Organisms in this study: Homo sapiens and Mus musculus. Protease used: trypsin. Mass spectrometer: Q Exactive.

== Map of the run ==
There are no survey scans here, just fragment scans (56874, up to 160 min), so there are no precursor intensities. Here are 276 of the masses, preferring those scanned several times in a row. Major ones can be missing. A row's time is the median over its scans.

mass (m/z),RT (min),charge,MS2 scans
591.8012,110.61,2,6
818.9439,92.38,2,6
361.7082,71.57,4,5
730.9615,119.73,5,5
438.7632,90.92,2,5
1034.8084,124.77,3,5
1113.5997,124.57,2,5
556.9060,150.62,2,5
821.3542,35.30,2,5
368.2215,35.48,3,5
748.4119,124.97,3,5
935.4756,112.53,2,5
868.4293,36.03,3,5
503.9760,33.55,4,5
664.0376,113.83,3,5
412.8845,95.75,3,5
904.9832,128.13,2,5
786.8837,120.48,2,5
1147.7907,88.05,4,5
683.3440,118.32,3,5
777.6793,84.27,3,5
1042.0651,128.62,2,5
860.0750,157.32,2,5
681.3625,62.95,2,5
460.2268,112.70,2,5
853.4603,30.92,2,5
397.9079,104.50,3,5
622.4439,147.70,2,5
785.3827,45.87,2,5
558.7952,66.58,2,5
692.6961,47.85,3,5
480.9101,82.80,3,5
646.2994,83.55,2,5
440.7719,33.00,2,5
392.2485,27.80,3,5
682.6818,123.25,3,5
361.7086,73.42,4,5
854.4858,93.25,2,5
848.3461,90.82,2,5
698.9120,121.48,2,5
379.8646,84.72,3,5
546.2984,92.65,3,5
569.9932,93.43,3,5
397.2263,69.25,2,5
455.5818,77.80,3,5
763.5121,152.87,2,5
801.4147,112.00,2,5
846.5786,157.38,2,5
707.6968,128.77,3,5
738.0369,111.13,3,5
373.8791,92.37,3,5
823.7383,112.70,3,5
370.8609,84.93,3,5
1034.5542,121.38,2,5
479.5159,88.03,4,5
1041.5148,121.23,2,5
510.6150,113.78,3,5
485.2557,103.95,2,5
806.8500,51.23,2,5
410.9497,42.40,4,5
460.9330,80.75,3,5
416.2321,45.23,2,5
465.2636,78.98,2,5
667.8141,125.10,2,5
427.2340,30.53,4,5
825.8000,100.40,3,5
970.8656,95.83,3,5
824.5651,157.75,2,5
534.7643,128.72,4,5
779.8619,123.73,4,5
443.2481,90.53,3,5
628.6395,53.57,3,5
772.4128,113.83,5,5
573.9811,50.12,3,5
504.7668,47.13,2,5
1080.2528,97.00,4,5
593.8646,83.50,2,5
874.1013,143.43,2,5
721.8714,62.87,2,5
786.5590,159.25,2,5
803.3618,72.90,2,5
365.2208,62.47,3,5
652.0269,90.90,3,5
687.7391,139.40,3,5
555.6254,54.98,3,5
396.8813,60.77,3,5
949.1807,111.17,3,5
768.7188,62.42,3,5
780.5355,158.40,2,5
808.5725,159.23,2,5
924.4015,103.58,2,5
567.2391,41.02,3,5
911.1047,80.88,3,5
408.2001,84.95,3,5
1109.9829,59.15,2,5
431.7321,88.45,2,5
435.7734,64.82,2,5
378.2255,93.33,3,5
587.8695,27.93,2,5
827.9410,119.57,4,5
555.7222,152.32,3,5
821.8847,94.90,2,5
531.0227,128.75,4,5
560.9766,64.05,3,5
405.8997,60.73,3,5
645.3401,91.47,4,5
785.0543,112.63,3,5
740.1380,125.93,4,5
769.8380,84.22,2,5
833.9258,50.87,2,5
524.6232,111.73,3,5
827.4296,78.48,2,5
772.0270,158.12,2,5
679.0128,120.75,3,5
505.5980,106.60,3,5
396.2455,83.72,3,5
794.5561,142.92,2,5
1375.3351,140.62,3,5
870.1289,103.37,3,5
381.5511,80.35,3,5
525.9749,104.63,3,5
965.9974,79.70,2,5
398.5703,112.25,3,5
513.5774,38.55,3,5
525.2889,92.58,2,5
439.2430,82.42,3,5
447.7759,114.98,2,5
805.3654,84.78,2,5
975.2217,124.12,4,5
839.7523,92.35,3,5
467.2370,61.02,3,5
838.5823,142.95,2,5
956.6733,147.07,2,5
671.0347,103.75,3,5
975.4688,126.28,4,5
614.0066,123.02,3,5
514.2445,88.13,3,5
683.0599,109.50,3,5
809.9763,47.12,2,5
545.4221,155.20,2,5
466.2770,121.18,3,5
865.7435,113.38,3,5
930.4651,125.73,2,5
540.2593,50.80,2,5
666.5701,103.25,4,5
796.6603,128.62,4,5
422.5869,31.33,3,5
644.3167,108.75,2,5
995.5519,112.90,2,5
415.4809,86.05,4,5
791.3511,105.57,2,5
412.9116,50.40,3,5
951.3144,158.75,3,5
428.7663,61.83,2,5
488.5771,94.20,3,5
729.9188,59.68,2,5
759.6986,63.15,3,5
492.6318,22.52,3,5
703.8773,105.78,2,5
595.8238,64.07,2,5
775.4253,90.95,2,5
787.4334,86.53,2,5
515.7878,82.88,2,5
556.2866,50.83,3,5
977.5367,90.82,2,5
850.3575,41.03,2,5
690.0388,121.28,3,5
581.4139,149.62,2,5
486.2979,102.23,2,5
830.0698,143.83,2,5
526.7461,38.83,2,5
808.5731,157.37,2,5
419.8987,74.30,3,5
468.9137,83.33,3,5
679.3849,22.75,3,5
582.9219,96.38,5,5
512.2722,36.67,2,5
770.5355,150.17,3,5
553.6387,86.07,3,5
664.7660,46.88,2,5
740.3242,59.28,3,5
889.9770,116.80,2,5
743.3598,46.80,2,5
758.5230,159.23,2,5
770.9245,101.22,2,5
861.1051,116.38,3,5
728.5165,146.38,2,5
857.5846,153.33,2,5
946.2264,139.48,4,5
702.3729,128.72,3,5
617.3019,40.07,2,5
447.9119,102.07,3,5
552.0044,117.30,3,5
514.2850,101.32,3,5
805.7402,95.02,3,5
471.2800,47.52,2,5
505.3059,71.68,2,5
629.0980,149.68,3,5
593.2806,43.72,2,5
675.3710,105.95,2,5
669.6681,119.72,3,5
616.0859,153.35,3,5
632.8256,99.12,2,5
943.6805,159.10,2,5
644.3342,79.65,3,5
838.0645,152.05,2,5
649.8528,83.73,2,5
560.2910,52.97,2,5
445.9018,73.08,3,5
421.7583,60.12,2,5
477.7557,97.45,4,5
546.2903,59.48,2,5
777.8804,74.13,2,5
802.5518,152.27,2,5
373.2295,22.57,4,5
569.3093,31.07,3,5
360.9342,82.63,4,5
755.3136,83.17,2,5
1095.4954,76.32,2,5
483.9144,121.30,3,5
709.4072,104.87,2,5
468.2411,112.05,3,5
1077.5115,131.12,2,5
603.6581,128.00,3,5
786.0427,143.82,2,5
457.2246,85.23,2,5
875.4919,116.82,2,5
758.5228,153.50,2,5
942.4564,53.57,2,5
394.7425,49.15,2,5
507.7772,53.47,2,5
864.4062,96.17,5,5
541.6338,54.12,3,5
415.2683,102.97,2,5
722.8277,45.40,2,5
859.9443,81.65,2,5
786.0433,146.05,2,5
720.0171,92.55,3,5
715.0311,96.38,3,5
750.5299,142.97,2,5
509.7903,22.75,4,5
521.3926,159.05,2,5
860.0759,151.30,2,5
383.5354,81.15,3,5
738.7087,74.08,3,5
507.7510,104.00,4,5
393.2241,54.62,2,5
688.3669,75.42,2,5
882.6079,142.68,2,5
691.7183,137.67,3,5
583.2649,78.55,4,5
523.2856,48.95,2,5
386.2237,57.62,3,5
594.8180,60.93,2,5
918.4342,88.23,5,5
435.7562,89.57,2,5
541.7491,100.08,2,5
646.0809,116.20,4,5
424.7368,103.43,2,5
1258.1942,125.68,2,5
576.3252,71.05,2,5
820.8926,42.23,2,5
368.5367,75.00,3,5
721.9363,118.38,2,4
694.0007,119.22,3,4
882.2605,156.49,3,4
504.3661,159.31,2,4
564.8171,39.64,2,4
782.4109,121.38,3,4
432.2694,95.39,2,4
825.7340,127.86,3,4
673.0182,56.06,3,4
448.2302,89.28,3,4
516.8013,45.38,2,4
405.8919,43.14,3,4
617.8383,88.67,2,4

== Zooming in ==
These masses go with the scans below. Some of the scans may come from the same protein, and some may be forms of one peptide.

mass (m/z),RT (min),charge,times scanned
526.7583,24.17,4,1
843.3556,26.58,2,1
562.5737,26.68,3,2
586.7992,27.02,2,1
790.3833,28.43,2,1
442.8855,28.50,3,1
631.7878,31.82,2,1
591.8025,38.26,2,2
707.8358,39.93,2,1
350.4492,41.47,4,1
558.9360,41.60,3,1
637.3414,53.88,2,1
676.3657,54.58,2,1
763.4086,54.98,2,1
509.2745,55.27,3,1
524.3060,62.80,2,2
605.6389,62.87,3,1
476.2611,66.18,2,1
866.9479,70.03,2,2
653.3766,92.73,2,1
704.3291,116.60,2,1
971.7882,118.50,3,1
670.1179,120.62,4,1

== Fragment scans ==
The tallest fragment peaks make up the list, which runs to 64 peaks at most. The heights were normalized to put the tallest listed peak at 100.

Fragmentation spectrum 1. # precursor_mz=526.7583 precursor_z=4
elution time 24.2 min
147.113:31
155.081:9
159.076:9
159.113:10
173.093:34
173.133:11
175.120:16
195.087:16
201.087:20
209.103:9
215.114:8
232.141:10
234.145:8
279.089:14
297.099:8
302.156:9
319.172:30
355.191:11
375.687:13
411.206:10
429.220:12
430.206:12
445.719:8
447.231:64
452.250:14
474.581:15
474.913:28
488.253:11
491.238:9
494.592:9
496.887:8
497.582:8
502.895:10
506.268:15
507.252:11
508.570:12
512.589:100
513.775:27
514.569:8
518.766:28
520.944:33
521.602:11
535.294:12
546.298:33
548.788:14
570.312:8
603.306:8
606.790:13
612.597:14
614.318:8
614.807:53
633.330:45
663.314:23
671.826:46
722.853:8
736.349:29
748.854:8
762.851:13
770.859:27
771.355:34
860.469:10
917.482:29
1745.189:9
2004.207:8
Best candidate: KRRPSGSEQSDNESVQSGR (near certain, 99%)
Protein: RNA polymerase-associated protein CTR9 homolog (CTR9, Q6PD62)
Explained peaks:
| m/z | ion |
|---|---|
| 175.120 | y1 |
| 232.141 | y2 |
| 319.172 | y3 |
| 447.231 | y4 |
| 546.298 | y5 |
| 633.330 | y6 |
| 513.775 | b9 2+ |
| 614.807 | b11 2+ |
| 671.826 | b12 2+ |
| 736.349 | b13 2+ |
| 491.238 | b13 3+ |
| 215.114 | y2-NH3 |
| 429.220 | y4-H2O |
| 430.206 | y4-NH3 |
| 663.314 | b12-NH3 2+ |
| 770.859 | b14-H2O 2+ |
| 771.355 | b14-NH3 2+ |

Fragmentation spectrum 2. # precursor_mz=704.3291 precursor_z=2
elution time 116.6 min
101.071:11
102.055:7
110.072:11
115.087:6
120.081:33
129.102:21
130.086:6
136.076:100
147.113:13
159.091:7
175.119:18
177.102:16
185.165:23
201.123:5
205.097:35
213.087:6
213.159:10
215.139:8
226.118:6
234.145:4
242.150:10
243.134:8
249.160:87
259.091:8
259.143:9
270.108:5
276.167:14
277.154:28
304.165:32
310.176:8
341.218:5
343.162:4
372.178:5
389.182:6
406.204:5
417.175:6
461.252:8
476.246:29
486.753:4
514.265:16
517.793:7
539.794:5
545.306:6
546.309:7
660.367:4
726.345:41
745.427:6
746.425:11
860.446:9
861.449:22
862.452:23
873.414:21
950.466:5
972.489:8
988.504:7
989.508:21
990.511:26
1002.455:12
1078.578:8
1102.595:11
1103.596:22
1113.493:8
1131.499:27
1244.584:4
Best candidate: YLEEFPDGFYK (near certain, 99%)
Protein: Thiosulfate sulfurtransferase/rhodanese-like domain-containing protein 2 (TSTD2, Q5T7W7)
Explained peaks:
| m/z | ion |
|---|---|
| 147.113 | y1 |
| 310.176 | y2 |
| 514.265 | y4 |
| 726.345 | y6 |
| 873.414 | y7 |
| 1002.455 | y8 |
| 1131.499 | y9 |
| 1244.584 | y10 |
| 277.154 | b2 |
| 129.102 | y1-H2O |
| 130.086 | y1-NH3 |
| 1113.493 | y9-H2O |
| 259.143 | b2-H2O |
| 249.160 | a2 |
| 177.102 | internal GF-CO |
| 205.097 | internal GF |
| 213.087 | internal PD |
| 215.139 | internal LE-CO |
| 243.134 | internal LE |
| 259.091 | internal EE |
| 270.108 | internal PDG |
| 372.178 | internal LEE |
| 417.175 | internal FPDG |
| 102.055 | E immonium |
| 120.081 | F immonium |
| 136.076 | Y immonium |

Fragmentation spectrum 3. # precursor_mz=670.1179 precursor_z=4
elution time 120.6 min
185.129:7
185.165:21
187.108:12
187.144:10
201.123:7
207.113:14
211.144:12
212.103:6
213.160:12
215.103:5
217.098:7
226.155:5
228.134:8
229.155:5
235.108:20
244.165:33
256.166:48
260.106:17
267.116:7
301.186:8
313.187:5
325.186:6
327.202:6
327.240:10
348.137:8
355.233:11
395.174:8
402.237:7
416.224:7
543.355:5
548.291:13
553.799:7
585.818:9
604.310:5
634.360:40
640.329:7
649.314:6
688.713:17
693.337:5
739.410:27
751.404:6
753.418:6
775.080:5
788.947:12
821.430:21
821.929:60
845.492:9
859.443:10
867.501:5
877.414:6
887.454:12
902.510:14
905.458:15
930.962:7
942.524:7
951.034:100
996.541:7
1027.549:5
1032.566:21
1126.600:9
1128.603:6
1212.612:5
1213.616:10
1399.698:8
Best candidate: no peptide assigned

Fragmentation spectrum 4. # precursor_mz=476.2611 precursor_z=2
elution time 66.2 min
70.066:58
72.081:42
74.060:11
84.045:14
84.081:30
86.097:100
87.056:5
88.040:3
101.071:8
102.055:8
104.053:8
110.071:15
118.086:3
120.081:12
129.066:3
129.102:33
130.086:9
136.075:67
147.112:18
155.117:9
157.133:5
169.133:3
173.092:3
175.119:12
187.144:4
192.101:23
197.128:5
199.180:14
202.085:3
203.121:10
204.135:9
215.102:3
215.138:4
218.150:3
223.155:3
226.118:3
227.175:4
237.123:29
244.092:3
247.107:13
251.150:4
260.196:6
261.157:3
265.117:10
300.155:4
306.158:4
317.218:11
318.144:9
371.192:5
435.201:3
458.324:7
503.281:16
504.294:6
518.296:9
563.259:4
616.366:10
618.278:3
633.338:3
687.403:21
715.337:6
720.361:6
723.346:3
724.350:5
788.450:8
Best candidate: YTAIGELGK (near certain, 99%)
Protein: Pseudouridylate synthase TRUB1 (TRUB1, Q8WWH5)
Explained peaks:
| m/z | ion |
|---|---|
| 147.112 | y1 |
| 204.135 | y2 |
| 317.218 | y3 |
| 503.281 | y5 |
| 616.366 | y6 |
| 687.403 | y7 |
| 788.450 | y8 |
| 265.117 | b2 |
| 129.102 | y1-H2O |
| 130.086 | y1-NH3 |
| 247.107 | b2-H2O |
| 318.144 | b3-H2O |
| 237.123 | a2 |
| 173.092 | internal TA |
| 300.155 | internal IGE |
| 371.192 | internal AIGE |
| 74.060 | T immonium |
| 84.045 | E-H2O immonium |
| 84.081 | K-NH3 immonium |
| 86.097 | L/I immonium |
| 102.055 | E immonium |
| 136.075 | Y immonium |

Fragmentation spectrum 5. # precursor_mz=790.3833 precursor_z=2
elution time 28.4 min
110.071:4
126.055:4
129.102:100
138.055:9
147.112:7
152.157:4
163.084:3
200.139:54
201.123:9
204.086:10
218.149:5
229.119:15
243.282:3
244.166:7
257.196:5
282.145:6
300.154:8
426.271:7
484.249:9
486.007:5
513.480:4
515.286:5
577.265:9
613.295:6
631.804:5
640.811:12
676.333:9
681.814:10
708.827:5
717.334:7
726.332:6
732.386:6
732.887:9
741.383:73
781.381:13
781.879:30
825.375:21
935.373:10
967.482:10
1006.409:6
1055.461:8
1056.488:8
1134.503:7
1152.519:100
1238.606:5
Best candidate: EVAKPTEPDEHEAK (near certain, 99%)
Protein: Protein TANC1 (TANC1, Q9C0D5)
Explained peaks:
| m/z | ion |
|---|---|
| 147.112 | y1 |
| 218.149 | y2 |
| 484.249 | y4 |
| 613.295 | y5 |
| 825.375 | y7 |
| 1055.461 | y9 |
| 1152.519 | y10 |
| 640.811 | y11 2+ |
| 676.333 | y12 2+ |
| 229.119 | b2 |
| 300.154 | b3 |
| 967.482 | b9 |
| 681.814 | b12 2+ |
| 717.334 | b13 2+ |
| 129.102 | y1-H2O |
| 200.139 | y2-H2O |
| 1134.503 | y10-H2O |
| 631.804 | y11-H2O 2+ |
| 282.145 | b3-H2O |
| 708.827 | b13-NH3 2+ |
| 201.123 | a2 |
| 781.381 | prec-H2O 2+ |
| 781.879 | prec-NH3 2+ |
| 110.071 | H immonium |

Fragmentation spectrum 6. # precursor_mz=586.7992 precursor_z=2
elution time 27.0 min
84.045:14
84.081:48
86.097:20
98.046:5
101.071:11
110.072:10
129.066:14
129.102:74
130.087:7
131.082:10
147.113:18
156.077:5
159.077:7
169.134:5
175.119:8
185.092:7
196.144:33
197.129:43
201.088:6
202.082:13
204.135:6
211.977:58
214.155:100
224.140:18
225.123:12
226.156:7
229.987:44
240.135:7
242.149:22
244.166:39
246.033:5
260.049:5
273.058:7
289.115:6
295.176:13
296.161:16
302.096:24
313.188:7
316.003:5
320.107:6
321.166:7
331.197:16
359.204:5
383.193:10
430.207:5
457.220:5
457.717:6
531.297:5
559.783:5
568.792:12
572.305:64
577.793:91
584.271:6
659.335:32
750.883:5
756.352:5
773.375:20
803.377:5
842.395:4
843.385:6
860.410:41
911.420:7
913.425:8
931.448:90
Best candidate: QIASNSPGSSPK (near certain, 99%)
Protein: Protein TANC1 (TANC1, Q9C0D5)
Explained peaks:
| m/z | ion |
|---|---|
| 147.113 | y1 |
| 244.166 | y2 |
| 331.197 | y3 |
| 572.305 | y6 |
| 659.335 | y7 |
| 773.375 | y8 |
| 860.410 | y9 |
| 931.448 | y10 |
| 242.149 | b2 |
| 313.188 | b3 |
| 842.395 | b9 |
| 129.102 | y1-H2O |
| 130.087 | y1-NH3 |
| 226.156 | y2-H2O |
| 321.166 | y7-H2O 2+ |
| 756.352 | y8-NH3 |
| 843.385 | y9-NH3 |
| 457.220 | y10-H2O 2+ |
| 457.717 | y10-NH3 2+ |
| 224.140 | b2-H2O |
| 225.123 | b2-NH3 |
| 295.176 | b3-H2O |
| 296.161 | b3-NH3 |
| 383.193 | b4-NH3 |
| 584.271 | b6-NH3 |
| 911.420 | b10-H2O |
| 101.071 | a1 |
| 214.155 | a2 |
| 577.793 | prec-H2O 2+ |
| 131.082 | internal AS-CO |
| 159.077 | internal AS |
| 185.092 | internal SP |
| 202.082 | internal SN |
| 289.115 | internal SNS |
| 84.045 | Q-NH3 immonium |
| 84.081 | K-NH3 immonium |
| 86.097 | L/I immonium |

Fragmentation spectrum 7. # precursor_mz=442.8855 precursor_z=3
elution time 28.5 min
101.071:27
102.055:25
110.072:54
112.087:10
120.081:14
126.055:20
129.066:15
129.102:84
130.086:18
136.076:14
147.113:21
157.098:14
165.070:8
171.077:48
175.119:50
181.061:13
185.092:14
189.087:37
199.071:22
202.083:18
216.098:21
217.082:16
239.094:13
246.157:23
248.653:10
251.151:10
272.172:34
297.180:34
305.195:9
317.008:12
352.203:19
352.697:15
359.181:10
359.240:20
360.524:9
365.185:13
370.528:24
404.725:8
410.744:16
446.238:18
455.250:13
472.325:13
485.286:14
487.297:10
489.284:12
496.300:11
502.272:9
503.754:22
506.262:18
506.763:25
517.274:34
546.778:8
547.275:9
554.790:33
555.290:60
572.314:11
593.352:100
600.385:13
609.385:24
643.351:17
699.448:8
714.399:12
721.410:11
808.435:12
Best candidate: ESSNTSQPHLAR (near certain, 99%)
Protein: Peroxisomal ATPase PEX6 (PEX6, Q13608)
Explained peaks:
| m/z | ion |
|---|---|
| 175.119 | y1 |
| 246.157 | y2 |
| 359.240 | y3 |
| 496.300 | y4 |
| 248.653 | y4 2+ |
| 593.352 | y5 |
| 297.180 | y5 2+ |
| 721.410 | y6 |
| 808.435 | y7 |
| 404.725 | y7 2+ |
| 455.250 | y8 2+ |
| 217.082 | b2 |
| 352.697 | y6-NH3 2+ |
| 503.754 | y9-NH3 2+ |
| 546.778 | y10-H2O 2+ |
| 547.275 | y10-NH3 2+ |
| 199.071 | b2-H2O |
| 102.055 | a1 |
| 189.087 | a2 |
| 101.071 | Q immonium |
| 110.072 | H immonium |
| 112.087 | R-NH3 immonium |

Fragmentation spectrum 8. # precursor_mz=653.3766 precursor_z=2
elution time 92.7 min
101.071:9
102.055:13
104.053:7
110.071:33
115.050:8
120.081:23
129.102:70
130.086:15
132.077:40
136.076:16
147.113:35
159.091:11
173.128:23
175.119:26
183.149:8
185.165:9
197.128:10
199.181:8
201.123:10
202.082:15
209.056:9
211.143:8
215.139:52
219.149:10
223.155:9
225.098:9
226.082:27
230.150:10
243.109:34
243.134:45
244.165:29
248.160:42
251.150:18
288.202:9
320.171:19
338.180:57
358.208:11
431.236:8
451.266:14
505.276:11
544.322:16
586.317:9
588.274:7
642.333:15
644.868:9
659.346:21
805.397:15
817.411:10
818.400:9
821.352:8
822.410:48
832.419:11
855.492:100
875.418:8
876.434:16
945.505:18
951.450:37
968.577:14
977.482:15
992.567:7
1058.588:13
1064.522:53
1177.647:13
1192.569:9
Best candidate: KGQFIEELITK (near certain, 99%)
Protein: Activating signal cointegrator 1 (TRIP4, Q15650)
Explained peaks:
| m/z | ion |
|---|---|
| 147.113 | y1 |
| 248.160 | y2 |
| 992.567 | y8 |
| 1177.647 | y10 |
| 832.419 | b7 |
| 945.505 | b8 |
| 1058.588 | b9 |
| 129.102 | y1-H2O |
| 130.086 | y1-NH3 |
| 230.150 | y2-H2O |
| 101.071 | Q immonium |
| 102.055 | E immonium |
| 120.081 | F immonium |
Probably mixed in: ELLEYDLQQR/2 at m/z 653.83, with y1 175.119, b2 243.134, y3 431.236, y4 544.322, y5 659.346, y6 822.410, b7 876.434, y7 951.450

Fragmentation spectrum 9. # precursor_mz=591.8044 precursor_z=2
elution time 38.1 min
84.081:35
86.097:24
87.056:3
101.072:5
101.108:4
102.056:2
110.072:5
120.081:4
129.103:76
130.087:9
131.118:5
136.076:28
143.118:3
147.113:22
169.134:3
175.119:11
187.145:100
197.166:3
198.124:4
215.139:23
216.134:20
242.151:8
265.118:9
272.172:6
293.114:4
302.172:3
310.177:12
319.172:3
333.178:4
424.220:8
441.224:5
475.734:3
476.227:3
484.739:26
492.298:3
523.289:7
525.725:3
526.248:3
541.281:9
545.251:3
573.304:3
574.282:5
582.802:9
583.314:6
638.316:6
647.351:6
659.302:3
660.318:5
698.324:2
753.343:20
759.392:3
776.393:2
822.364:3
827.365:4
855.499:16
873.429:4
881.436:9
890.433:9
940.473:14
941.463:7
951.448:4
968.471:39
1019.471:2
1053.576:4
Best candidate: TLSKDDVNYK (near certain, 99%)
Protein: Phosphatidylserine synthase 1 (PTDSS1, P48651)
Explained peaks:
| m/z | ion |
|---|---|
| 147.113 | y1 |
| 310.177 | y2 |
| 424.220 | y3 |
| 523.289 | y4 |
| 638.316 | y5 |
| 753.343 | y6 |
| 881.436 | y7 |
| 441.224 | y7 2+ |
| 968.471 | y8 |
| 484.739 | y8 2+ |
| 541.281 | y9 2+ |
| 215.139 | b2 |
| 302.172 | b3 |
| 660.318 | b6 |
| 759.392 | b7 |
| 873.429 | b8 |
| 129.103 | y1-H2O |
| 130.087 | y1-NH3 |
| 951.448 | y8-NH3 |
| 475.734 | y8-H2O 2+ |
| 476.227 | y8-NH3 2+ |
| 1019.471 | b9-NH3 |
| 187.145 | a2 |
| 582.802 | prec-H2O 2+ |
| 198.124 | internal SK-H2O |
| 216.134 | internal SK |
| 84.081 | K-NH3 immonium |
| 86.097 | L/I immonium |
| 87.056 | N immonium |
| 101.108 | K immonium |
| 136.076 | Y immonium |

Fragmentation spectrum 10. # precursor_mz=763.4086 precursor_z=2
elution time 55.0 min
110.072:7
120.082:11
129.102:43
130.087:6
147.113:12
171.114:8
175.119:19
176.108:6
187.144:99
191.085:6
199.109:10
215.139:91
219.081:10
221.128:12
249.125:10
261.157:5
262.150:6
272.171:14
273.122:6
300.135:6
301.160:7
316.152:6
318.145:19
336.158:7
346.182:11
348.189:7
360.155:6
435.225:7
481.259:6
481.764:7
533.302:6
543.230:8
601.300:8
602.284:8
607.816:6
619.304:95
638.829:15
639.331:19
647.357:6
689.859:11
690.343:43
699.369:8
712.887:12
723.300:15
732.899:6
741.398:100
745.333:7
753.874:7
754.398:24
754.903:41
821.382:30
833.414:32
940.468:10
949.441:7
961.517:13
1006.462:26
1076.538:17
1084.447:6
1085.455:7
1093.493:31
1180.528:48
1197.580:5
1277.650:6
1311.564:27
Best candidate: TPLGSISAENQRPR (very likely, 90%)
Protein: Protein TANC1 (TANC1, Q9C0D5)
Explained peaks:
| m/z | ion |
|---|---|
| 175.119 | y1 |
| 272.171 | y2 |
| 607.816 | y11 2+ |
| 712.887 | y13 2+ |
| 199.109 | b2 |
| 940.468 | y8-NH3 |
| 1197.580 | y11-NH3 |
| 619.304 | b12-NH3 2+ |
| 171.114 | a2 |
| 754.398 | prec-H2O 2+ |
| 754.903 | prec-NH3 2+ |
Probably mixed in: TLMSSGQMAPSSSNK/2 at m/z 763.35, with y1 147.113, b2 215.139, y2 261.157, b3 346.182, y3 348.189, y7 690.343, y8 821.382, y9 949.441, y10 1006.462, y11 1093.493, y12 1180.528, y13 1311.564

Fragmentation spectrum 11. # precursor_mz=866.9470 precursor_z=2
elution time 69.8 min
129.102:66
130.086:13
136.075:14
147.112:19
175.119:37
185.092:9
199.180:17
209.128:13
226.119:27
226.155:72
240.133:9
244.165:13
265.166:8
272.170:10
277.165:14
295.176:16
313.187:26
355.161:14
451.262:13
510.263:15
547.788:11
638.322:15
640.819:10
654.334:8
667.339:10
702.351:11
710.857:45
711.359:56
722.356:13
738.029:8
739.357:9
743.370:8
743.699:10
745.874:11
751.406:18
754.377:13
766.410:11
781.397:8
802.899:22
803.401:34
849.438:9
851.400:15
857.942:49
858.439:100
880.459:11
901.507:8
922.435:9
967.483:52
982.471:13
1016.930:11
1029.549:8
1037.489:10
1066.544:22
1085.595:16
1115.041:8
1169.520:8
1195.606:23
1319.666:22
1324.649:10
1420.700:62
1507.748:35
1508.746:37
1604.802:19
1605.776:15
Best candidate: KPSPQEVSELQATYR (near certain, 99%)
Protein: Activating signal cointegrator 1 (TRIP4, Q15650)
Explained peaks:
| m/z | ion |
|---|---|
| 175.119 | y1 |
| 510.263 | y4 |
| 638.322 | y5 |
| 751.406 | y6 |
| 880.459 | y7 |
| 967.483 | y8 |
| 1066.544 | y9 |
| 1195.606 | y10 |
| 1420.700 | y12 |
| 710.857 | y12 2+ |
| 1507.748 | y13 |
| 754.377 | y13 2+ |
| 1604.802 | y14 |
| 802.899 | y14 2+ |
| 226.155 | b2 |
| 313.187 | b3 |
| 667.339 | b6 |
| 766.410 | b7 |
| 982.471 | b9 |
| 702.351 | y12-NH3 2+ |
| 745.874 | y13-NH3 2+ |
| 209.128 | b2-NH3 |
| 295.176 | b3-H2O |
| 857.942 | prec-H2O 2+ |
| 858.439 | prec-NH3 2+ |
| 185.092 | internal PS |
| 226.119 | internal PQ |
| 355.161 | internal PQE |
| 136.075 | Y immonium |
| 711.359 | y12 2+ M+1 |
| 803.401 | y14 2+ M+1 |
| 1508.746 | y13 M+1 |

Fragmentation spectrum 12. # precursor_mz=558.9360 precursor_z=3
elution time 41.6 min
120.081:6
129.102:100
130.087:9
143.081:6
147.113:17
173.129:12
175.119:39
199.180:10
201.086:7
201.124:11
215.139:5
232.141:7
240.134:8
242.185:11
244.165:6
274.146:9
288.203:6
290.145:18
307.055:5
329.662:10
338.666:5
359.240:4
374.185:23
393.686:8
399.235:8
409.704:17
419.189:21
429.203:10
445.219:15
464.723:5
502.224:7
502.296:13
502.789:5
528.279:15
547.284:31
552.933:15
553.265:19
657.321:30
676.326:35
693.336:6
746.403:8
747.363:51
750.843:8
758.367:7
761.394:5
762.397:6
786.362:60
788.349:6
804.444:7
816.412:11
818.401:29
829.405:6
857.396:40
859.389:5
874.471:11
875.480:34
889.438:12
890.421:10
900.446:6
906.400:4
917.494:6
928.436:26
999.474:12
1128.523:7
Best candidate: RLEEEEAAAEKEDR (near certain, 99%)
Protein: 28S rRNA (uridine-N(3))-methyltransferase (SPOUT1, Q5T280)
Explained peaks:
| m/z | ion |
|---|---|
| 175.119 | y1 |
| 290.145 | y2 |
| 419.189 | y3 |
| 547.284 | y4 |
| 274.146 | y4 2+ |
| 676.326 | y5 |
| 338.666 | y5 2+ |
| 747.363 | y6 |
| 374.185 | y6 2+ |
| 818.401 | y7 |
| 409.704 | y7 2+ |
| 889.438 | y8 |
| 445.219 | y8 2+ |
| 399.235 | b3 |
| 528.279 | b4 |
| 657.321 | b5 |
| 786.362 | b6 |
| 393.686 | b6 2+ |
| 857.396 | b7 |
| 429.203 | b7 2+ |
| 928.436 | b8 |
| 464.723 | b8 2+ |
| 999.474 | b9 |
| 1128.523 | b10 |
| 693.336 | b12 2+ |
| 750.843 | b13 2+ |
| 329.662 | y5-H2O 2+ |
| 758.367 | a6 |
| 829.405 | a7 |
| 900.446 | a8 |
| 552.933 | prec-H2O 3+ |
| 553.265 | prec-NH3 3+ |
| 143.081 | internal AA |
| 201.086 | internal EA |

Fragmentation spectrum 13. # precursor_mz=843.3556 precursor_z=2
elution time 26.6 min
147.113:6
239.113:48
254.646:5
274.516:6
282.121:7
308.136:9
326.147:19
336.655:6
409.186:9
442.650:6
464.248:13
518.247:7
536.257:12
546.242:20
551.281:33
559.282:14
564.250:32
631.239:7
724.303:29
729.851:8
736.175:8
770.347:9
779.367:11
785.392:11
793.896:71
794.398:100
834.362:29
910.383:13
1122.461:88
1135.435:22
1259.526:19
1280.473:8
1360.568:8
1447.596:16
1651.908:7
Best candidate: THSTHPDDEDSGPYK (near certain, 99%)
Protein: DNA-directed RNA polymerase II subunit RPB1 (POLR2A, P24928)
Explained peaks:
| m/z | ion |
|---|---|
| 147.113 | y1 |
| 464.248 | y4 |
| 551.281 | y5 |
| 910.383 | y8 |
| 1122.461 | y10 |
| 1259.526 | y11 |
| 1360.568 | y12 |
| 1447.596 | y13 |
| 724.303 | y13 2+ |
| 239.113 | b2 |
| 326.147 | b3 |
| 564.250 | b5 |
| 1135.435 | b10 |
| 308.136 | b3-H2O |
| 409.186 | b4-H2O |
| 546.242 | b5-H2O |
| 631.239 | b12-H2O 2+ |
| 536.257 | a5 |
| 834.362 | prec-H2O 2+ |

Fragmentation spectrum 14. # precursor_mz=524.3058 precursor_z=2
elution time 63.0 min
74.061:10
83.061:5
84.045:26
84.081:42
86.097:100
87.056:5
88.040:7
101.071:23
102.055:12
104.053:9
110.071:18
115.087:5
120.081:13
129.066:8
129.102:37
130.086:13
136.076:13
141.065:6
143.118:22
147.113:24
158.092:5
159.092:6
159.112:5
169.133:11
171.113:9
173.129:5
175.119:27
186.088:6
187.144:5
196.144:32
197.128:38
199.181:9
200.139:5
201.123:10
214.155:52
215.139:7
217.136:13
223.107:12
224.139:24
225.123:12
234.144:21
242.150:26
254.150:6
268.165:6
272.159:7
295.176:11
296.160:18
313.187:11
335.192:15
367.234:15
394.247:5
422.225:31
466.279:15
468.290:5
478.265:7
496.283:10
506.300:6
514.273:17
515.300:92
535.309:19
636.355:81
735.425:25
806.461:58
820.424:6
Best candidate: QLAVTLSTSK (near certain, 99%)
Protein: Thiosulfate sulfurtransferase/rhodanese-like domain-containing protein 2 (TSTD2, Q5T7W7)
Explained peaks:
| m/z | ion |
|---|---|
| 147.113 | y1 |
| 234.144 | y2 |
| 335.192 | y3 |
| 422.225 | y4 |
| 535.309 | y5 |
| 636.355 | y6 |
| 735.425 | y7 |
| 806.461 | y8 |
| 242.150 | b2 |
| 313.187 | b3 |
| 129.102 | y1-H2O |
| 130.086 | y1-NH3 |
| 224.139 | b2-H2O |
| 225.123 | b2-NH3 |
| 295.176 | b3-H2O |
| 296.160 | b3-NH3 |
| 394.247 | b4-H2O |
| 101.071 | a1 |
| 214.155 | a2 |
| 515.300 | prec-H2O 2+ |
| 143.118 | internal AV-CO |
| 171.113 | internal AV |
| 173.129 | internal VT-CO |
| 187.144 | internal TL-CO |
| 197.128 | internal TL-H2O |
| 201.123 | internal VT |
| 215.139 | internal TL |
| 254.150 | internal AVT-H2O |
| 272.159 | internal AVT |
| 74.061 | T immonium |
| 84.045 | Q-NH3 immonium |
| 84.081 | K-NH3 immonium |
| 86.097 | L/I immonium |

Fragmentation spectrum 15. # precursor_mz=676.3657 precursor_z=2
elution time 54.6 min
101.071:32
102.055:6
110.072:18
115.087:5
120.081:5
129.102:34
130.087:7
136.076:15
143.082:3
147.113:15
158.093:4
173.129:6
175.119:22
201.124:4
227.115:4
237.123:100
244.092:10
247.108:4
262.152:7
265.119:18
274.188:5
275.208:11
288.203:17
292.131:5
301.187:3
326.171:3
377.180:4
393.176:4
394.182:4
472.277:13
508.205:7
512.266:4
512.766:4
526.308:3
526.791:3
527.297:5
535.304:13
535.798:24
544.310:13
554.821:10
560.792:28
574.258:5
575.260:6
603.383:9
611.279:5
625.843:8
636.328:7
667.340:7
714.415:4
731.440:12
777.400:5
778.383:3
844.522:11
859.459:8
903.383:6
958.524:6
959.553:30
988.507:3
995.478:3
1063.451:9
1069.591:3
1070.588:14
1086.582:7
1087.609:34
Best candidate: TYQDIQNTIKK (near certain, 99%)
Protein: DNA-directed RNA polymerase II subunit RPB1 (POLR2A, P24928)
Explained peaks:
| m/z | ion |
|---|---|
| 147.113 | y1 |
| 275.208 | y2 |
| 603.383 | y5 |
| 731.440 | y6 |
| 844.522 | y7 |
| 959.553 | y8 |
| 1087.609 | y9 |
| 544.310 | y9 2+ |
| 625.843 | y10 2+ |
| 265.119 | b2 |
| 393.176 | b3 |
| 508.205 | b4 |
| 129.102 | y1-H2O |
| 130.087 | y1-NH3 |
| 714.415 | y6-NH3 |
| 1069.591 | y9-H2O |
| 1070.588 | y9-NH3 |
| 535.304 | y9-H2O 2+ |
| 535.798 | y9-NH3 2+ |
| 247.108 | b2-H2O |
| 237.123 | a2 |
| 244.092 | internal QD |
| 292.131 | internal YQ |
| 101.071 | Q immonium |
| 136.076 | Y immonium |

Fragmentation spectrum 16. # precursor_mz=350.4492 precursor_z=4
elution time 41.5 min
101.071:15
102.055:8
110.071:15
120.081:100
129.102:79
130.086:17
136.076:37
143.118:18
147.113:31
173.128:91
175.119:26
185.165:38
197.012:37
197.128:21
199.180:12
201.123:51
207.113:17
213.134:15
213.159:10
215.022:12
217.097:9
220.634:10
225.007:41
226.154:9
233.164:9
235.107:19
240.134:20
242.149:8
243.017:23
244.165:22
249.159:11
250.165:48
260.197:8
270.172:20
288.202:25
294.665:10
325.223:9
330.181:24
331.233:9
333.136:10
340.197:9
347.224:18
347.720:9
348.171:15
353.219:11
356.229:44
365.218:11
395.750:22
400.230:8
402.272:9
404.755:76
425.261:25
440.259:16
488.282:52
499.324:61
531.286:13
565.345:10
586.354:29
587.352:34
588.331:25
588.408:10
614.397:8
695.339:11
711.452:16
Best candidate: FSLQDPPNKKPK (near certain, 99%)
Protein: UDP-glucose 6-dehydrogenase (UGDH, O60701)
Explained peaks:
| m/z | ion |
|---|---|
| 147.113 | y1 |
| 244.165 | y2 |
| 614.397 | y5 |
| 711.452 | y6 |
| 356.229 | y6 2+ |
| 404.755 | y7 2+ |
| 270.172 | y7 3+ |
| 235.107 | b2 |
| 129.102 | y1-H2O |
| 130.086 | y1-NH3 |
| 226.154 | y2-H2O |
| 217.097 | b2-H2O |
| 330.181 | b3-H2O |
| 207.113 | a2 |
| 340.197 | internal PNK |
| 565.345 | internal PPNKK |
| 101.071 | Q immonium |
| 120.081 | F immonium |

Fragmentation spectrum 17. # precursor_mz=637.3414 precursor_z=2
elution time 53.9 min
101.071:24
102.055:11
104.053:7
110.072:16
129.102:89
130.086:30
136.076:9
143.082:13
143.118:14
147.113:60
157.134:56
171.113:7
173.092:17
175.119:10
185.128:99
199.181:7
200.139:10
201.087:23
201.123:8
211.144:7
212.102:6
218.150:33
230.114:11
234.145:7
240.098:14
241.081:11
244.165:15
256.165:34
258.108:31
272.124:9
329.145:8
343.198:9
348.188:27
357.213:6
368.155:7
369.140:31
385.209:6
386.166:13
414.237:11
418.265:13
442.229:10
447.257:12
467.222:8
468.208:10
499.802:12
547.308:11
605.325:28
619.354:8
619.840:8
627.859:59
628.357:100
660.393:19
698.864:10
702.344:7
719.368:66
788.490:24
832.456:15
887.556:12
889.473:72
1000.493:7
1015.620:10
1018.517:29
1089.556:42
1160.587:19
Best candidate: IAAEGINGTVGGSK (near certain, 99%)
Protein: Thiosulfate sulfurtransferase/rhodanese-like domain-containing protein 2 (TSTD2, Q5T7W7)
Explained peaks:
| m/z | ion |
|---|---|
| 147.113 | y1 |
| 234.145 | y2 |
| 348.188 | y4 |
| 447.257 | y5 |
| 605.325 | y7 |
| 719.368 | y8 |
| 832.456 | y9 |
| 889.473 | y10 |
| 1018.517 | y11 |
| 1089.556 | y12 |
| 1160.587 | y13 |
| 185.128 | b2 |
| 256.165 | b3 |
| 385.209 | b4 |
| 442.229 | b5 |
| 129.102 | y1-H2O |
| 130.086 | y1-NH3 |
| 702.344 | y8-NH3 |
| 157.134 | a2 |
| 357.213 | a4 |
| 414.237 | a5 |
| 143.082 | internal AA |
| 143.118 | internal GI-CO |
| 171.113 | internal GI |
| 173.092 | internal AE-CO |
| 201.087 | internal AE |
| 201.123 | internal TV |
| 272.124 | internal AAE |
| 329.145 | internal AAEG |
| 102.055 | E immonium |
Probably mixed in: QEQVKIESLAK/2 at m/z 636.86, with y2 218.150, b2 258.108, b3 386.166, y4 418.265, y5 547.308, y6 660.393, y7 788.490, y8 887.556, y9 1015.620

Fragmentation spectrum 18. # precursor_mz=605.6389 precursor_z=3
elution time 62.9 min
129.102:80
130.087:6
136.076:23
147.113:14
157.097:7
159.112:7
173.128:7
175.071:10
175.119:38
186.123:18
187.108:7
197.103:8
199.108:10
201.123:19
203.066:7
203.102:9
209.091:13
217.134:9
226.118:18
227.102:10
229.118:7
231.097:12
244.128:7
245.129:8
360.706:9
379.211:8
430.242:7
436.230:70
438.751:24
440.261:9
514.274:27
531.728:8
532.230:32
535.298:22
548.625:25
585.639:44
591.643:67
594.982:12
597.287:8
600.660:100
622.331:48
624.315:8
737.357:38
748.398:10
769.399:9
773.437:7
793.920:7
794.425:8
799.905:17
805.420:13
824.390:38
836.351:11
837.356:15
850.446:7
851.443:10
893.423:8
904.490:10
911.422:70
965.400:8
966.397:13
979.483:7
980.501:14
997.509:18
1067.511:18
Best candidate: NKDKYVGVSSDSVGGFR (near certain, 98%)
Protein: Clathrin interactor 1 (CLINT1, Q14677)
Explained peaks:
| m/z | ion |
|---|---|
| 175.119 | y1 |
| 379.211 | y3 |
| 436.230 | y4 |
| 535.298 | y5 |
| 622.331 | y6 |
| 737.357 | y7 |
| 824.390 | y8 |
| 911.422 | y9 |
| 1067.511 | y11 |
| 748.398 | b6 |
| 805.420 | b7 |
| 904.490 | b8 |
| 597.287 | b11 2+ |
| 226.118 | b2-NH3 |
| 244.128 | internal GVS |
| 136.076 | Y immonium |

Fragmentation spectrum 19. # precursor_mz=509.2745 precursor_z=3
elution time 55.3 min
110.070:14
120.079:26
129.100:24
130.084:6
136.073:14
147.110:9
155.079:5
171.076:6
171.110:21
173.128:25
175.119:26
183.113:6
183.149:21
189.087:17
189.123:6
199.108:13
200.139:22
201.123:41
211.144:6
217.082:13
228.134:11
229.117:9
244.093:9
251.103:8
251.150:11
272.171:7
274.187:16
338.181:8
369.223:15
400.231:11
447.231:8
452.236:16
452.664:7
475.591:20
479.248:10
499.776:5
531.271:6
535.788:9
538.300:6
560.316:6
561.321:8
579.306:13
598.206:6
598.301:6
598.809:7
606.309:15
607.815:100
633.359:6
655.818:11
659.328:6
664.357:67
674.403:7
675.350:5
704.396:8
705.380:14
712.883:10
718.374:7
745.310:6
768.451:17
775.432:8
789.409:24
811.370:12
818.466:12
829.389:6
The same neutral mass as scan 10, in a different charge state and at about the same time. Shared peaks include scan 10's b2, y1, y2, y11 2+ and y13 2+.
Best candidate: TPLGSISAENQRPR (near certain, 99%)
Protein: Protein TANC1 (TANC1, Q9C0D5)
Explained peaks:
| m/z | ion |
|---|---|
| 175.119 | y1 |
| 272.171 | y2 |
| 479.248 | y8 2+ |
| 535.788 | y9 2+ |
| 579.306 | y10 2+ |
| 607.815 | y11 2+ |
| 664.357 | y12 2+ |
| 712.883 | y13 2+ |
| 475.591 | y13 3+ |
| 199.108 | b2 |
| 598.809 | y11-H2O 2+ |
| 171.110 | a2 |

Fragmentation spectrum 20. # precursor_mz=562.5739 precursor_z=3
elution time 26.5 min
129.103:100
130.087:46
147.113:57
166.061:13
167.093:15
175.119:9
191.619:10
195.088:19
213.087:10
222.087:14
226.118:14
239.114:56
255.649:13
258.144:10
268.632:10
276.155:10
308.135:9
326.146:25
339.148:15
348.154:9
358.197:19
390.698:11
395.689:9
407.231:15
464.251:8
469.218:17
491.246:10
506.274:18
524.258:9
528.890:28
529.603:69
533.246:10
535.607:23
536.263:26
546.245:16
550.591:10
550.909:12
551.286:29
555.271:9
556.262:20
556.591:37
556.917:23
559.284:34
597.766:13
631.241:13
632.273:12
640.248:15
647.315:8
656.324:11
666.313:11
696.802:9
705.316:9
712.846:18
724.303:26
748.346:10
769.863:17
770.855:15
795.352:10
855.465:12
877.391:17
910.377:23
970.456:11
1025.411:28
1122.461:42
Same neutral mass as scan 13, at another charge and at about the same time. Recurring here: that scan's b2, b3, y1, y4, y5, y8, y10 and y13 2+.
Best candidate: THSTHPDDEDSGPYK (near certain, 99%)
Protein: DNA-directed RNA polymerase II subunit RPB1 (POLR2A, P24928)
Explained peaks:
| m/z | ion |
|---|---|
| 147.113 | y1 |
| 407.231 | y3 |
| 464.251 | y4 |
| 551.286 | y5 |
| 666.313 | y6 |
| 795.352 | y7 |
| 910.377 | y8 |
| 1025.411 | y9 |
| 1122.461 | y10 |
| 724.303 | y13 2+ |
| 528.890 | y14 3+ |
| 239.114 | b2 |
| 326.146 | b3 |
| 640.248 | b12 2+ |
| 129.103 | y1-H2O |
| 130.087 | y1-NH3 |
| 308.135 | b3-H2O |
| 546.245 | b5-H2O |
| 631.241 | b12-H2O 2+ |

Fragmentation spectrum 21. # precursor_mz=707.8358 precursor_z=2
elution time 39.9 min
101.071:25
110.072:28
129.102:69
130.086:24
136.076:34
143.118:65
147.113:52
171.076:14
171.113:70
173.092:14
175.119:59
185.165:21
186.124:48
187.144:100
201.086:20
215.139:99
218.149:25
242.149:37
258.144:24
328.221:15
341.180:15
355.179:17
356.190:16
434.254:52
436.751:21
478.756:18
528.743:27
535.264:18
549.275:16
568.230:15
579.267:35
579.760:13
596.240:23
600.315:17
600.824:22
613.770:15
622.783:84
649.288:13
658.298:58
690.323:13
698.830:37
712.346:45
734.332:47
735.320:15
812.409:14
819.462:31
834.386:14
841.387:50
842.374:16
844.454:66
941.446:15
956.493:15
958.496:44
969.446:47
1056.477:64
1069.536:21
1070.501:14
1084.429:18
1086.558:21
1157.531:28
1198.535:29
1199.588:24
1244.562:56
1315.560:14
Best candidate: VASTSQEYDKMR (near certain, 99%)
Protein: Cyclin-G-associated kinase (GAK, O14976)
Explained peaks:
| m/z | ion |
|---|---|
| 175.119 | y1 |
| 434.254 | y3 |
| 712.346 | y5 |
| 841.387 | y6 |
| 969.446 | y7 |
| 1056.477 | y8 |
| 528.743 | y8 2+ |
| 1157.531 | y9 |
| 579.267 | y9 2+ |
| 1244.562 | y10 |
| 622.783 | y10 2+ |
| 658.298 | y11 2+ |
| 171.113 | b2 |
| 258.144 | b3 |
| 341.180 | b4-H2O |
| 143.118 | a2 |
| 698.830 | prec-H2O 2+ |
| 101.071 | Q immonium |
| 136.076 | Y immonium |

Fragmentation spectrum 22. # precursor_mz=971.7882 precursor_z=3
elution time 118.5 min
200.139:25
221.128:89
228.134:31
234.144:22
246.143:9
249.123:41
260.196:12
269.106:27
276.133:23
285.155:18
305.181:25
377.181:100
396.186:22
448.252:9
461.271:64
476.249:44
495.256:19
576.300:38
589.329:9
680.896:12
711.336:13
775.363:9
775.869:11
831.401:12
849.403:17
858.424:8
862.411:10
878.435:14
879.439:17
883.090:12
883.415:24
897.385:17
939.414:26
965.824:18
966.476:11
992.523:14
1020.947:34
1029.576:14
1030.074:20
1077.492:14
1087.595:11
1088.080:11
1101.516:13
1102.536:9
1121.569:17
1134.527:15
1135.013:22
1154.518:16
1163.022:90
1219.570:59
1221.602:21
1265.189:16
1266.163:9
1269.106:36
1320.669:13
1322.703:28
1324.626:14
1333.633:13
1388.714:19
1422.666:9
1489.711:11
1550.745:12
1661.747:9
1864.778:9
Best candidate: unidentified

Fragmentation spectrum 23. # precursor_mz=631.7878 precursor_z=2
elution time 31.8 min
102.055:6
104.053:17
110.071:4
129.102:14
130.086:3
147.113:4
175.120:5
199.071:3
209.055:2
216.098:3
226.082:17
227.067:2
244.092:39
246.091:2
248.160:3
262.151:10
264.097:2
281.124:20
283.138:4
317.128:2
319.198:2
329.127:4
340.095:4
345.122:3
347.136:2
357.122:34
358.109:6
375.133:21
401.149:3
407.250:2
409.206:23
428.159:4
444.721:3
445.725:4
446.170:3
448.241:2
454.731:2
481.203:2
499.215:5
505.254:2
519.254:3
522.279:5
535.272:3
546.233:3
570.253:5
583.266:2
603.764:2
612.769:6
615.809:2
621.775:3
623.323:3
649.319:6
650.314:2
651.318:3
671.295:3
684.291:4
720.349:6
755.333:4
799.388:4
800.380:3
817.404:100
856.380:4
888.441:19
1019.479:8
Best candidate: ENMAPANSEATK (near certain, 99%)
Protein: Rab11 family-interacting protein 1 (RAB11FIP1, Q6WKZ4)
Explained peaks:
| m/z | ion |
|---|---|
| 147.113 | y1 |
| 248.160 | y2 |
| 319.198 | y3 |
| 448.241 | y4 |
| 535.272 | y5 |
| 649.319 | y6 |
| 720.349 | y7 |
| 817.404 | y8 |
| 409.206 | y8 2+ |
| 888.441 | y9 |
| 444.721 | y9 2+ |
| 1019.479 | y10 |
| 244.092 | b2 |
| 375.133 | b3 |
| 446.170 | b4 |
| 129.102 | y1-H2O |
| 130.086 | y1-NH3 |
| 799.388 | y8-H2O |
| 800.380 | y8-NH3 |
| 226.082 | b2-H2O |
| 227.067 | b2-NH3 |
| 357.122 | b3-H2O |
| 358.109 | b3-NH3 |
| 428.159 | b4-H2O |
| 102.055 | a1 |
| 216.098 | a2 |
| 347.136 | a3 |
| 246.091 | internal NM |
| 283.138 | internal PAN |
| 317.128 | internal NMA |
| 499.215 | internal PANSE |
| 570.253 | internal PANSEA |
| 104.053 | M immonium |

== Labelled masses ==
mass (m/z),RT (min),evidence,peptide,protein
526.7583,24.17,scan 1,KRRPSGSEQSDNESVQSGR,CTR9
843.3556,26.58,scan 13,THSTHPDDEDSGPYK,POLR2A
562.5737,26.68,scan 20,THSTHPDDEDSGPYK,POLR2A
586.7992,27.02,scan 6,QIASNSPGSSPK,TANC1
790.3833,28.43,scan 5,EVAKPTEPDEHEAK,TANC1
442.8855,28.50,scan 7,ESSNTSQPHLAR,PEX6
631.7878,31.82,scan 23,ENMAPANSEATK,RAB11FIP1
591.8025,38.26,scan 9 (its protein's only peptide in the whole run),TLSKDDVNYK,PTDSS1 (rests on one peptide)
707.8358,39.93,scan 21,VASTSQEYDKMR,GAK
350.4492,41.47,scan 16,FSLQDPPNKKPK,UGDH
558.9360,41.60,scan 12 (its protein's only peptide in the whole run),RLEEEEAAAEKEDR,SPOUT1 (rests on one peptide)
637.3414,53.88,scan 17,IAAEGINGTVGGSK,TSTD2
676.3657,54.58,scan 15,TYQDIQNTIKK,POLR2A
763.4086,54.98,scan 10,TPLGSISAENQRPR,TANC1
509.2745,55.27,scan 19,TPLGSISAENQRPR,TANC1
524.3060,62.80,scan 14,QLAVTLSTSK,TSTD2
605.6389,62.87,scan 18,NKDKYVGVSSDSVGGFR,CLINT1
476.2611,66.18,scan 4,YTAIGELGK,TRUB1
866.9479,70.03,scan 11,KPSPQEVSELQATYR,TRIP4
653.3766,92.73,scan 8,KGQFIEELITK,TRIP4
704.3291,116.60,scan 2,YLEEFPDGFYK,TSTD2
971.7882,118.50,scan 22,unknown,-
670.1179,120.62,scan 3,unknown,-

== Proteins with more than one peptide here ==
- Scans 2, 14 and 17: 3 peptides of Thiosulfate sulfurtransferase/rhodanese-like domain-containing protein 2 (TSTD2, Q5T7W7). These scans cover residues 114-123, 204-217 and 387-397 of its 516 residues.
- Scans 5, 6, 10 and 19: 3 peptides of Protein TANC1 (TANC1, Q9C0D5). These scans cover residues 111-124, 439-450 and 478-491 of its 1861 residues.
- Scans 8 and 11: 2 peptides of Activating signal cointegrator 1 (TRIP4, Q15650). These scans cover residues 60-70 and 475-489 of its 581 residues.
- Scans 13, 15 and 20: 2 peptides of DNA-directed RNA polymerase II subunit RPB1 (POLR2A, P24928). These scans cover residues 605-619 and 698-708 of its 1970 residues.